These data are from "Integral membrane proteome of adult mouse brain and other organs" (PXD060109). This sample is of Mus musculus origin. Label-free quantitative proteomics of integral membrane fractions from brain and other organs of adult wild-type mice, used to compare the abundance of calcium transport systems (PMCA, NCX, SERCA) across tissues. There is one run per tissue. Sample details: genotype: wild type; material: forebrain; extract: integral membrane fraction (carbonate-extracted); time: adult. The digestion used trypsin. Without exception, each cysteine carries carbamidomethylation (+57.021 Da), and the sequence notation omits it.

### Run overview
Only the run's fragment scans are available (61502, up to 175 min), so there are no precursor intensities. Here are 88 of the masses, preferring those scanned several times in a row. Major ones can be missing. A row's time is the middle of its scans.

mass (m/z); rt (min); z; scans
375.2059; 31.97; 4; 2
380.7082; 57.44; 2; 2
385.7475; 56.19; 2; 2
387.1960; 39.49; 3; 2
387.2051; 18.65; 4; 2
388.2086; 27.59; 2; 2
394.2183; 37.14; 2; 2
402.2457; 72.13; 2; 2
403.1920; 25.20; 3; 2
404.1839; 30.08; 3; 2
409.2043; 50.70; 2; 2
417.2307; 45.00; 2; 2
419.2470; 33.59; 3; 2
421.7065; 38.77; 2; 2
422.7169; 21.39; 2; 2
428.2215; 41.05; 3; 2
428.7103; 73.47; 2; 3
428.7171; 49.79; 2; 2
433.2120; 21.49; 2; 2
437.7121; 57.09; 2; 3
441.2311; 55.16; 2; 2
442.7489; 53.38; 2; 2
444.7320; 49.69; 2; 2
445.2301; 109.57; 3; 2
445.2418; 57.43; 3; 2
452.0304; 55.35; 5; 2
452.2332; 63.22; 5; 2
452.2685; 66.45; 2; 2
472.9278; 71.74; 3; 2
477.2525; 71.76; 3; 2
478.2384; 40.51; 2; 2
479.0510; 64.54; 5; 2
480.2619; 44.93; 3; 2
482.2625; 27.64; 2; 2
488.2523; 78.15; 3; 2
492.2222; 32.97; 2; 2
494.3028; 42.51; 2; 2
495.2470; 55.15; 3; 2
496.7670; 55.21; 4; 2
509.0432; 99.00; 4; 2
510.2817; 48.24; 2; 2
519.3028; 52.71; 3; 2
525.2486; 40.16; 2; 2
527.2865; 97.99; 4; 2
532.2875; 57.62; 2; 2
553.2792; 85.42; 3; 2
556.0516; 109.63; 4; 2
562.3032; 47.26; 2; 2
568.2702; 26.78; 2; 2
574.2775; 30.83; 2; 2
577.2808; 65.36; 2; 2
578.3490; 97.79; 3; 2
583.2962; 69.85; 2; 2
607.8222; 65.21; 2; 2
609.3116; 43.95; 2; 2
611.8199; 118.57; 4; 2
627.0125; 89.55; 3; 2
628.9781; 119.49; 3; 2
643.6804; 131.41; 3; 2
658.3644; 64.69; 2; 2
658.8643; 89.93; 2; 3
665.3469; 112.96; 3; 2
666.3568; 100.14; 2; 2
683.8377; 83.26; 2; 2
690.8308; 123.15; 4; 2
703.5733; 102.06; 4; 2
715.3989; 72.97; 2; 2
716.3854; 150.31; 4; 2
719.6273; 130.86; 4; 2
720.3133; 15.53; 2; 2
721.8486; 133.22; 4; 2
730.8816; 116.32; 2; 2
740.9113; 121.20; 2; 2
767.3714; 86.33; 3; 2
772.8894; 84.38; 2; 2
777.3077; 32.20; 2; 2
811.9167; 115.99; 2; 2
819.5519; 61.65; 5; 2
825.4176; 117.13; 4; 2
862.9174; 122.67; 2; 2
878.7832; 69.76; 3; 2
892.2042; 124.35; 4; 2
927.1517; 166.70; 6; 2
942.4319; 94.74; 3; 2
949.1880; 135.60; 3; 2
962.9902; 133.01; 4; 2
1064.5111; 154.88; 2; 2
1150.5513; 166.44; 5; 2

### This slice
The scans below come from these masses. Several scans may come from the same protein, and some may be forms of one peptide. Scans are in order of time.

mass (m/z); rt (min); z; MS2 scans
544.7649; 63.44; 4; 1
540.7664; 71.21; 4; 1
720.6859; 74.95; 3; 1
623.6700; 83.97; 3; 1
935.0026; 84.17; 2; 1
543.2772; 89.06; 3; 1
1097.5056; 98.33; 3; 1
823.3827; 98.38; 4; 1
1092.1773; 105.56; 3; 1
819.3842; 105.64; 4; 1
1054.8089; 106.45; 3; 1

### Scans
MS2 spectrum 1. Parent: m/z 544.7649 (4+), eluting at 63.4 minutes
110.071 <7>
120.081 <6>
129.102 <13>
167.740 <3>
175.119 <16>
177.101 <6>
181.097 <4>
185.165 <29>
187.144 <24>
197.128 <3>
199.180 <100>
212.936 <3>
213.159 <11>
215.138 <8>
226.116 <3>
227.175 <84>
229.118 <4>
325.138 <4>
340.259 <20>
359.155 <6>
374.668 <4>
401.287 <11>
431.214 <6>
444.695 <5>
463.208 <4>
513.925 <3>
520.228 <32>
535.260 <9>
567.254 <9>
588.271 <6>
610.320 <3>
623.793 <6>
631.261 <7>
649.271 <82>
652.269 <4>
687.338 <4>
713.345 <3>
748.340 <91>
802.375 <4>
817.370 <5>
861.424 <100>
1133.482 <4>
Peaks accounted for: 187.14: a(2), 175.12: y(1), 535.26: y(15)^3+, 567.25: y(11)^2+, 215.14: b(2), 110.07: imm(H), 623.79: y(12)^2+, 588.27: y(6)-CH4SO, 444.70: y(8)^2+, 817.37: b(7), 802.38: y(15)^2+, 652.27: y(6), 1133.48: y(11), 687.34: y(7)-CH4SO, 713.35: b(13)^2+, 197.13: b(2)-H2O
Match: TLDKDPM[Oxidation]LLSGTHVM[Oxidation]EGSGR
Assignment confidence: 90%

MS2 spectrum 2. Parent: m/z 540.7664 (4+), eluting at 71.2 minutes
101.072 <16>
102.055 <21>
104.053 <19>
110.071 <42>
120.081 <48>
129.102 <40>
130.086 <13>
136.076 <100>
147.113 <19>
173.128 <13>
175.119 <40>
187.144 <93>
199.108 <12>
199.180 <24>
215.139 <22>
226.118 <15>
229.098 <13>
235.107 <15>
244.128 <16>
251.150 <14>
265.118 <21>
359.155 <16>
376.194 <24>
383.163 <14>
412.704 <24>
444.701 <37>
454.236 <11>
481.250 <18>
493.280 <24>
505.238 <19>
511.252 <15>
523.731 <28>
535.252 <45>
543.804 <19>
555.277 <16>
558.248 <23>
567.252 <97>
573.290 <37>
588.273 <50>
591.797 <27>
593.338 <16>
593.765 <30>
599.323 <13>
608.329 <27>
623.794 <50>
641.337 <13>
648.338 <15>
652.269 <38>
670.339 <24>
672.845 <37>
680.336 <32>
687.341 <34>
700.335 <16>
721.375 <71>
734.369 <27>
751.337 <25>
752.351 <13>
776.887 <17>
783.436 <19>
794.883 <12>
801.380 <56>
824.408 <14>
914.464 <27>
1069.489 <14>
Relative to scan 1, this peptide measures about 15.99 Da lighter. Recurring here: scan 1's b(2), y(1), y(6), y(8)^2+, y(11)^2+ and y(12)^2+. Shifted by that mass: that scan's b(7) to 801.38.
Peaks accounted for: 567.25: y(11)^2+, 187.14: a(2), 801.38: b(7), 623.79: y(12)^2+, 588.27: y(6)-CH4SO, 535.25: y(11)-CH4SO^2+, 110.07: imm(H), 175.12: y(1), 652.27: y(6), 573.29: b(5), 444.70: y(8)^2+, 687.34: y(7)-CH4SO, 680.34: y(13)^2+, 523.73: y(10)^2+, 591.80: y(12)-CH4SO^2+, 914.46: b(8), 751.34: y(7), 376.19: y(4), 670.34: b(6), 412.70: y(8)-CH4SO^2+, 558.25: y(11)-H2O^2+, 215.14: b(2), 102.06: imm(E), 104.05: imm(M), 505.24: y(5), 359.16: internal DKD, 244.13: internal DK, 555.28: b(5)-H2O, 648.34: y(13)-CH4SO^2+, 229.10: internal PM, 599.32: internal PMLLSG
Match: TLDKDPMLLSGTHVM[Oxidation]EGSGR
Assignment confidence: 99%

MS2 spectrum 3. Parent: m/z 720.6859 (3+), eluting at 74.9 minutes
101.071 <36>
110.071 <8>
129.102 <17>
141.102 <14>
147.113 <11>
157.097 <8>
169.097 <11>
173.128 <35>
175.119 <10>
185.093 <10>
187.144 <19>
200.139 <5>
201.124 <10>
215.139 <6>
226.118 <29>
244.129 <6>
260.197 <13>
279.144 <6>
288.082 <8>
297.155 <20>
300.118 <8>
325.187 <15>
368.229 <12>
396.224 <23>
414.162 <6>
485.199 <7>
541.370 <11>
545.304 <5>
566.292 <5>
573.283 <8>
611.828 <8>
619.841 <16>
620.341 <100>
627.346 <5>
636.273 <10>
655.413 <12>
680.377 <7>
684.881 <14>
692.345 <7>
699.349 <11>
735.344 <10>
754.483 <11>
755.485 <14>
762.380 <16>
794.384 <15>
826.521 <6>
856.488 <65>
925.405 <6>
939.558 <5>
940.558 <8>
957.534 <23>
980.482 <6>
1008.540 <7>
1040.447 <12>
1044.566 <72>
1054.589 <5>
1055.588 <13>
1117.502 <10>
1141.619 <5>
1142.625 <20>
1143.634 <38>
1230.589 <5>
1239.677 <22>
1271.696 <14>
The same neutral mass as scan 2, at another charge, but 4 min later. A modification may sit on another residue here, which would move the fragments between the two sites. Shared peaks include scan 2's b(2), b(5) and y(1).
Peaks accounted for: 187.14: a(2), 762.38: y(15)-CH4SO^2+, 794.38: y(15)^2+, 699.35: parent-CH4SO^3+, 175.12: y(1), 636.27: y(6), 1117.50: y(11), 735.34: y(7), 573.28: b(5), 110.07: imm(H), 215.14: b(2), 1230.59: y(12)
Match: TLDKDPM[Oxidation]LLSGTHVMEGSGR
Assignment confidence: 90%
Probable second peptide in the scan: APQVSTPTLVEAAR, 2+, precursor 720.40. Ions: 169.10: b(2), 297.16: b(3), 396.22: b(4), 545.30: y(5), 856.49: y(8), 957.53: y(9), 1044.57: y(10), 1143.63: y(11), 1271.70: y(12)

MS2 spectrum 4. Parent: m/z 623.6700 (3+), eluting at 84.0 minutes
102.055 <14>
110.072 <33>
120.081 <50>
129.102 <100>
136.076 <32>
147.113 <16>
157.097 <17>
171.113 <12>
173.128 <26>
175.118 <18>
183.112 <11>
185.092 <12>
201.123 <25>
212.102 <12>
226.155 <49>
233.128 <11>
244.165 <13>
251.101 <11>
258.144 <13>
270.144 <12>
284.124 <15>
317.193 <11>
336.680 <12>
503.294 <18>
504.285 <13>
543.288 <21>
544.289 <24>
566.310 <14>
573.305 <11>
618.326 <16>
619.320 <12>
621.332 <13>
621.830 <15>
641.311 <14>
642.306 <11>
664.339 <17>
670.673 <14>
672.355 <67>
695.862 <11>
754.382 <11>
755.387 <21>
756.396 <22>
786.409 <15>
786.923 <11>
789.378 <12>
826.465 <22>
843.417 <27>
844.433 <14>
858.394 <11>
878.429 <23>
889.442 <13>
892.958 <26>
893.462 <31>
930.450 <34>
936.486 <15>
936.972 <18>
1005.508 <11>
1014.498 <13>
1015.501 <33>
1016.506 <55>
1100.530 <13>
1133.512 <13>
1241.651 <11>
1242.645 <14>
Peaks accounted for: 129.10: y(1)-H2O, 672.36: y(6), 930.45: y(9), 843.42: y(8), 826.47: b(8), 147.11: y(1), 102.06: imm(E), 258.14: y(2)-H2O, 336.68: y(6)^2+
Match: LKTSPIEGLSGNPADLEK
Assignment confidence: 90%
Probable second peptide in the scan: LSDYFPKPYPNPEAAR, 3+, precursor 622.31. Ions: 175.12: y(1), 201.12: b(2), 317.19: y(3), 543.29: y(5), 754.38: y(7), 1014.50: y(9)

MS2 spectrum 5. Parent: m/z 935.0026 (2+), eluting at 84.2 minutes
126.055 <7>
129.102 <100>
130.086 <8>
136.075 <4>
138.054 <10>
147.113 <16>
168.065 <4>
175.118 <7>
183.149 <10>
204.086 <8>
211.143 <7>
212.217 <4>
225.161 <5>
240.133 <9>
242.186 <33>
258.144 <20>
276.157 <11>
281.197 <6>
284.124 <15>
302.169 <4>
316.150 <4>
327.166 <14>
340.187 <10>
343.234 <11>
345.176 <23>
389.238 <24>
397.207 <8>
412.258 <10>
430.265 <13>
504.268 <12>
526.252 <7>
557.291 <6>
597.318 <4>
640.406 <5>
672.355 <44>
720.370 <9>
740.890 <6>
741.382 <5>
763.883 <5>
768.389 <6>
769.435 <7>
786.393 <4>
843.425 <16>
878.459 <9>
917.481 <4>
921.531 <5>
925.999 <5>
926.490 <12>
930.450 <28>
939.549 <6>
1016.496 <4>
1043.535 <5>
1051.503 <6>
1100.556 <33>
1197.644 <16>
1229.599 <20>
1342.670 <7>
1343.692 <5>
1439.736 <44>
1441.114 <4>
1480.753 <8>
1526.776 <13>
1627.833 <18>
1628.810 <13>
Same neutral mass as scan 4, in a different charge state and at about the same time. The peaks in common include scan 4's y(1), y(6), y(8) and y(9).
Peaks accounted for: 129.10: y(1)-H2O, 672.36: y(6), 1439.74: y(14), 242.19: b(2), 1100.56: y(11), 930.45: y(9), 389.24: y(3), 1229.60: y(12), 258.14: y(2)-H2O, 147.11: y(1), 1197.64: b(12), 843.43: y(8), 284.12: internal PAD, 430.27: b(4), 1526.78: y(15), 504.27: y(4), 926.49: parent-NH3^2+, 343.23: b(3), 276.16: y(2), 340.19: internal PIE, 412.26: b(4)-H2O, 183.15: internal PI-CO, 720.37: y(14)^2+, 878.46: y(17)^2+, 397.21: internal PIEG, 1480.75: b(15), 130.09: y(1)-NH3, 1342.67: y(13), 526.25: internal PADLE, 211.14: internal PI, 768.39: y(7)-H2O, 740.89: b(15)^2+, 557.29: y(5)-H2O, 939.55: b(9), 640.41: b(6), 1043.54: y(10), 763.88: y(15)^2+, 921.53: b(9)-H2O, 926.00: parent-H2O^2+, 225.16: b(2)-NH3, 786.39: y(7)
Match: LKTSPIEGLSGNPADLEK
Assignment confidence: 99%

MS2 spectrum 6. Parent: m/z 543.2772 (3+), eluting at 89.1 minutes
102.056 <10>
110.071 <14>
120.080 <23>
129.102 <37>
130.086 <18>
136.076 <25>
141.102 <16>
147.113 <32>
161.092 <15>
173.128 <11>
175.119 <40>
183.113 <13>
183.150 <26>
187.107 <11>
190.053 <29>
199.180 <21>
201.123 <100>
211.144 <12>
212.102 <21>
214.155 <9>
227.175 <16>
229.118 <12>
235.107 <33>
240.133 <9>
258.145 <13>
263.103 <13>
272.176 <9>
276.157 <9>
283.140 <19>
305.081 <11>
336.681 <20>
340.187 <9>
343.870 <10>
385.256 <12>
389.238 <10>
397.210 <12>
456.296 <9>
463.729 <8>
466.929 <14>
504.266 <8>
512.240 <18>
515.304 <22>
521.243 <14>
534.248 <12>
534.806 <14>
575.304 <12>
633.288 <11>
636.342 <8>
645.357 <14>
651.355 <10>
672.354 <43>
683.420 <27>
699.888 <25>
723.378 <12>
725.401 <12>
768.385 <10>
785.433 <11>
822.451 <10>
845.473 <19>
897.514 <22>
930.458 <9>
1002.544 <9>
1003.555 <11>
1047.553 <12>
Relative to scan 4, the neutral mass is about 241.18 Da lighter. Shared peaks include scan 4's y(1), y(6), y(6)^2+ and y(9).
Peaks accounted for: 672.35: y(6), 129.10: y(1)-H2O, 147.11: y(1), 336.68: y(6)^2+, 130.09: y(1)-NH3, 161.09: a(2), 258.15: a(3), 575.30: y(5), 389.24: y(3), 102.06: imm(E), 768.39: y(7)-H2O, 276.16: y(2), 930.46: y(9), 504.27: y(4)
Match: TSPIEGLSGNPADLEK
Assignment confidence: 90%

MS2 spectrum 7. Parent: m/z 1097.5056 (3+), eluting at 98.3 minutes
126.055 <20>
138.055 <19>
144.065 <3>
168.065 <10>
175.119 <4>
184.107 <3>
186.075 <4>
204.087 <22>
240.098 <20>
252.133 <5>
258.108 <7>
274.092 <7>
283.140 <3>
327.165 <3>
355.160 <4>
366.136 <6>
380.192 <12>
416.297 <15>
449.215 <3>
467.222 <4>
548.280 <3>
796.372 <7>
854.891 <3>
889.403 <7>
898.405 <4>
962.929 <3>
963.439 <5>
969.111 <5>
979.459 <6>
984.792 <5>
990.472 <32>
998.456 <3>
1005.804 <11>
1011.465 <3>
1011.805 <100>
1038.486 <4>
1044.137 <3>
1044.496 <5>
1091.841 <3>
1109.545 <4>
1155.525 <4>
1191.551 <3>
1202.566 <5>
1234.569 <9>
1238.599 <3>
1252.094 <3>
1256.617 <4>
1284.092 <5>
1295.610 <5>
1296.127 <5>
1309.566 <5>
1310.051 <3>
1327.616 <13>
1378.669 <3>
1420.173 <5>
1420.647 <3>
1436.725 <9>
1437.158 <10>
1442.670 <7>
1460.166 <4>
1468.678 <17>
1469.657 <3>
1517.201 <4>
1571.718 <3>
Peaks accounted for: 1011.81: y(28)^3+, 240.10: b(2)-H2O, 1468.68: y(27)^2+, 416.30: y(3), 1327.62: y(24)^2+, 380.19: internal PPGQ, 1234.57: y(22)^2+, 889.40: y(15)-H2O^2+, 258.11: b(2), 1442.67: y(12), 979.46: y(27)^3+, 1284.09: y(23)^2+, 1295.61: b(13), 963.44: b(10)-H2O, 1202.57: y(22)-CH4SO^2+, 252.13: internal PPG, 1460.17: y(27)-NH3^2+, 1256.62: y(10), 1155.53: y(20)^2+, 898.41: y(15)^2+, 1109.55: y(9), 1517.20: y(28)^2+, 355.16: b(3), 467.22: internal PPGQS, 998.46: y(17)^2+, 1571.72: y(13), 962.93: y(16)^2+, 1238.60: y(10)-H2O, 854.89: y(14)^2+, 1378.67: y(12)-CH4SO, 327.17: a(3), 1091.84: parent-NH3^3+, 283.14: internal PGQ, 1252.09: y(23)-CH4SO^2+, 144.07: b(1)
Match: [Acetyl]-TNPPGQSVSANTVAESHEGEFGCTLM[Oxidation]DLRK
Assignment confidence: 99%

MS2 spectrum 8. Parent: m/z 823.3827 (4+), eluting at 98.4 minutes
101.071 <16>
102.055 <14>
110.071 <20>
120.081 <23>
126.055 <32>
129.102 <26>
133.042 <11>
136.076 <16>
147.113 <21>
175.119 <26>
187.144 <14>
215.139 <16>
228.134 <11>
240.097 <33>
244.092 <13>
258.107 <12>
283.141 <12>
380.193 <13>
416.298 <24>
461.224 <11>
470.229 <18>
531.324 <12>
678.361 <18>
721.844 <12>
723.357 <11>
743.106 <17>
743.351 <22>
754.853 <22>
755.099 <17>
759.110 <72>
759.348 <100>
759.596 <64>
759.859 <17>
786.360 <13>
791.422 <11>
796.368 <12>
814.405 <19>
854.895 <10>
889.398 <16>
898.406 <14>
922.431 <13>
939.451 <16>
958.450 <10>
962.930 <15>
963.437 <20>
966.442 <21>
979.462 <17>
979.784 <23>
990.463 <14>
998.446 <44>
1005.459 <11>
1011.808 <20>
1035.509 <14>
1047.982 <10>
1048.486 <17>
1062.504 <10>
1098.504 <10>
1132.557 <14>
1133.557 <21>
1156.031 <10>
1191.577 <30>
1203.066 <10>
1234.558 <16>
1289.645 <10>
Same neutral mass as scan 7, in a different charge state and at about the same time. Shared peaks include scan 7's y(3), y(14)^2+, y(15)^2+, y(16)^2+, y(17)^2+, y(22)^2+, y(27)^3+ and y(28)^3+.
Peaks accounted for: 759.11: y(28)^4+, 998.45: y(17)^2+, 240.10: b(2)-H2O, 129.10: y(1)-H2O, 416.30: y(3), 120.08: imm(F), 147.11: y(1), 966.44: y(17)-CH4SO^2+, 110.07: imm(H), 963.44: y(16)^2+ iso1, 1011.81: y(28)^3+, 678.36: y(5), 1048.49: y(18)^2+ iso1, 979.46: y(27)^3+, 889.40: y(15)-H2O^2+, 101.07: imm(Q), 1234.56: y(22)^2+, 962.93: y(16)^2+, 102.06: imm(E), 898.41: y(15)^2+, 380.19: internal PPGQ, 786.36: y(13)^2+, 283.14: internal PGQ, 258.11: b(2), 531.32: y(4), 721.84: y(12)^2+, 133.04: imm(C(cam)), 854.90: y(14)^2+, 1098.50: y(19)^2+, 1047.98: y(18)^2+
Match: [Acetyl]-TNPPGQSVSANTVAESHEGEFGCTLM[Oxidation]DLRK
Assignment confidence: 99%

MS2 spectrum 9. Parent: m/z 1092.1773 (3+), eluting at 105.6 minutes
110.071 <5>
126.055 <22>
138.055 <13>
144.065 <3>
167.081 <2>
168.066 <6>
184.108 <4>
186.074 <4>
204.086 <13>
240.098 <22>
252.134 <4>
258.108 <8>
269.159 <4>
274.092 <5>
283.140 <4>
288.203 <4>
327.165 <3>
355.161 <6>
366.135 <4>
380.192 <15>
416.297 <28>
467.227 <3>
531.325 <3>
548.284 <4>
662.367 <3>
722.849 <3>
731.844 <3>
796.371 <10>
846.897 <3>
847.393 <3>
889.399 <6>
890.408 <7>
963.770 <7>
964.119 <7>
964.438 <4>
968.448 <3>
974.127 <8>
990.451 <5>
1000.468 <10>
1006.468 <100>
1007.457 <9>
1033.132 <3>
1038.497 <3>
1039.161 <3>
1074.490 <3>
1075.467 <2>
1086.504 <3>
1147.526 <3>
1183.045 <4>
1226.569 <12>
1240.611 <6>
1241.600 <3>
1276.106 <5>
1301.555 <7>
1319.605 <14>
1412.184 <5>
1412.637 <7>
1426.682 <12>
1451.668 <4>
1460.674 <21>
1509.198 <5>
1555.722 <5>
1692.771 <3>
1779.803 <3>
Against scan 7, the neutral mass is about 15.98 Da lighter. The peaks in common include scan 7's b(1), b(2), b(3) and y(3). Shifted by that mass, divided by the ion's charge: scan 7's y(10) to 1240.61, y(12) to 1426.68, y(13) to 1555.72, y(14)^2+ to 846.90, y(15)^2+ to 890.41.
Peaks accounted for: 1006.47: y(28)^3+, 416.30: y(3), 240.10: b(2)-H2O, 1460.67: y(27)^2+, 380.19: internal PPGQ, 1319.61: y(24)^2+, 1226.57: y(22)^2+, 1426.68: y(12), 974.13: y(27)^3+, 258.11: b(2), 890.41: y(15)^2+, 355.16: b(3), 1240.61: y(10), 1555.72: y(13), 1276.11: y(23)^2+, 1509.20: y(28)^2+, 990.45: y(17)^2+, 110.07: imm(H), 283.14: internal PGQ, 964.44: b(10)-NH3, 1183.05: y(21)^2+, 1451.67: y(27)-H2O^2+, 252.13: internal PPG, 1147.53: y(20)^2+, 1086.50: parent-NH3^3+, 847.39: y(14)^2+ iso1, 662.37: y(5), 531.33: y(4), 327.17: a(3), 846.90: y(14)^2+, 467.23: internal PPGQS, 144.07: b(1), 1779.80: y(15), 1692.77: y(14)
Match: [Acetyl]-TNPPGQSVSANTVAESHEGEFGCTLMDLRK
Assignment confidence: 99%

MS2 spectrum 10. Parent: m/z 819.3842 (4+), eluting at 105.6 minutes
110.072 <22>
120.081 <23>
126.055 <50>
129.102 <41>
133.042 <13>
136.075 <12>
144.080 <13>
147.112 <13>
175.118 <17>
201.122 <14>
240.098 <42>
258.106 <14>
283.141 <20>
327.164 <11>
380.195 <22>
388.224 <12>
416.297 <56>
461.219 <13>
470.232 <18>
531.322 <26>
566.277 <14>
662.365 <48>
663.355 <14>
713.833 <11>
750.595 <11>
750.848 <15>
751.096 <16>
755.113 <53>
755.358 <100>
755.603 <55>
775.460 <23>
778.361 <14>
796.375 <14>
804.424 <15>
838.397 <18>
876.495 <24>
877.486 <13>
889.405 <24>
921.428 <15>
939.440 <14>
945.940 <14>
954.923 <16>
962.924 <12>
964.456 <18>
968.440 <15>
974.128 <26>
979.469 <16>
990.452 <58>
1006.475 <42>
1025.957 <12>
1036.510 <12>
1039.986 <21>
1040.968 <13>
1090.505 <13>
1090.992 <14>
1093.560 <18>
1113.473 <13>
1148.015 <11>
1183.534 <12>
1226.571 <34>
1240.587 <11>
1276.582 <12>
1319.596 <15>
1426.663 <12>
The same neutral mass as scan 9, in a different charge state and at about the same time. Shared peaks include scan 9's y(4), y(5), y(12), y(17)^2+, y(22)^2+, y(24)^2+, y(27)^3+ and y(28)^3+.
Peaks accounted for: 990.45: y(17)^2+, 416.30: y(3), 662.37: y(5), 240.10: b(2)-H2O, 1006.48: y(28)^3+, 129.10: y(1)-H2O, 1226.57: y(22)^2+, 531.32: y(4), 974.13: y(27)^3+, 876.50: y(7), 775.46: y(6), 120.08: imm(F), 110.07: imm(H), 1039.99: y(18)^2+, 283.14: internal PGQ, 964.46: b(10)-NH3, 1093.56: y(9), 838.40: y(14)-NH3^2+, 954.92: y(16)^2+, 1319.60: y(24)^2+, 201.12: internal TV, 945.94: y(16)-H2O^2+, 778.36: y(13)^2+, 258.11: b(2), 133.04: imm(C(cam)), 147.11: y(1), 1090.51: y(19)^2+, 388.22: y(6)^2+, 1036.51: y(8), 1426.66: y(12), 713.83: y(12)^2+, 327.16: a(3)
Match: [Acetyl]-TNPPGQSVSANTVAESHEGEFGCTLMDLRK
Assignment confidence: 99%

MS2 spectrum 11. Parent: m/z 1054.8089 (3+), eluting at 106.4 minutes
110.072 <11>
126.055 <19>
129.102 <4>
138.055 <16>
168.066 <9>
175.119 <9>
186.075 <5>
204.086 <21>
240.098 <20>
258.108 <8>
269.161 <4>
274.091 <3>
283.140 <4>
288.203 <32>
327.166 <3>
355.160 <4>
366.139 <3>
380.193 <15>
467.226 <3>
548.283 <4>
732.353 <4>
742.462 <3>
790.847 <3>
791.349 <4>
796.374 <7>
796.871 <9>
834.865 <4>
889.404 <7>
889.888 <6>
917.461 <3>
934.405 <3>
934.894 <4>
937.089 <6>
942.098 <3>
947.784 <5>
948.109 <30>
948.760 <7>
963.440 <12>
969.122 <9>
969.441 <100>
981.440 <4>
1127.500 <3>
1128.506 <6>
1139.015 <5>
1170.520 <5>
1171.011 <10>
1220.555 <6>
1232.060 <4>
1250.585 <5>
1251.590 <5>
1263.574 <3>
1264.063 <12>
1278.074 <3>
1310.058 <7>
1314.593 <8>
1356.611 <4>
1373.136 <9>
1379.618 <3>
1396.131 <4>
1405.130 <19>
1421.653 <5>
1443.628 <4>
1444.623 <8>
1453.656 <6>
Relative to scan 7, the neutral mass is about 128.09 Da lighter. Recurring here: that scan's b(2) and b(3). Moved by the same mass: that scan's y(3) to 288.20 (y(2) here), y(9) to 981.44 (y(8) here), y(10) to 1128.51 (y(9) here), y(12) to 1314.59 (y(11) here), y(13) to 1443.63 (y(12) here).
Peaks accounted for: 288.20: y(2), 240.10: b(2)-H2O, 380.19: internal PPGQ, 963.44: b(10)-H2O, 110.07: imm(H), 175.12: y(1), 1444.62: y(27)-NH3^2+, 258.11: b(2), 1314.59: y(11), 889.89: y(15)-H2O^2+, 1128.51: y(9), 1251.59: y(11)-CH4SO iso1, 1170.52: y(21)^2+, 1250.59: y(11)-CH4SO, 981.44: y(8), 791.35: y(13)^2+ iso1, 355.16: b(3), 1443.63: y(12), 1396.13: y(26)-NH3^2+, 283.14: internal PGQ, 1379.62: y(12)-CH4SO, 934.41: y(16)^2+, 790.85: y(13)^2+, 327.17: a(3), 1263.57: y(23)^2+, 467.23: internal PPGQS
Match: [Acetyl]-TNPPGQSVSANTVAESHEGEFGCTLM[Oxidation]DLR
Assignment confidence: 90%

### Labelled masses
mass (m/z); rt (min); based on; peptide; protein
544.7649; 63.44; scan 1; TLDKDPM[Oxidation]LLSGTHVM[Oxidation]EGSGR; Atp2b4
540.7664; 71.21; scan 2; TLDKDPMLLSGTHVM[Oxidation]EGSGR; Atp2b4
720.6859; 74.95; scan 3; TLDKDPM[Oxidation]LLSGTHVMEGSGR; Atp2b4
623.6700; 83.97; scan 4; LKTSPIEGLSGNPADLEK; Atp2b4
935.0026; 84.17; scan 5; LKTSPIEGLSGNPADLEK; Atp2b4
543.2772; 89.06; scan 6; TSPIEGLSGNPADLEK; Atp2b4
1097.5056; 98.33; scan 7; [Acetyl]-TNPPGQSVSANTVAESHEGEFGCTLM[Oxidation]DLRK; Atp2b4
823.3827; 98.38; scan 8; [Acetyl]-TNPPGQSVSANTVAESHEGEFGCTLM[Oxidation]DLRK; Atp2b4
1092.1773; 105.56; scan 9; [Acetyl]-TNPPGQSVSANTVAESHEGEFGCTLMDLRK; Atp2b4
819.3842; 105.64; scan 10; [Acetyl]-TNPPGQSVSANTVAESHEGEFGCTLMDLRK; Atp2b4
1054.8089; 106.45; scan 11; [Acetyl]-TNPPGQSVSANTVAESHEGEFGCTLM[Oxidation]DLR; Atp2b4

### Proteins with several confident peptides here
- Scans 1, 2, 3, 4, 5, 6, 7, 8, 9, 10 and 11: 5 peptides of Plasma membrane calcium-transporting ATPase 4 (Atp2b4, Q6Q477). These scans cover residues 2-31, 58-75 and 249-268 of its 1205 residues.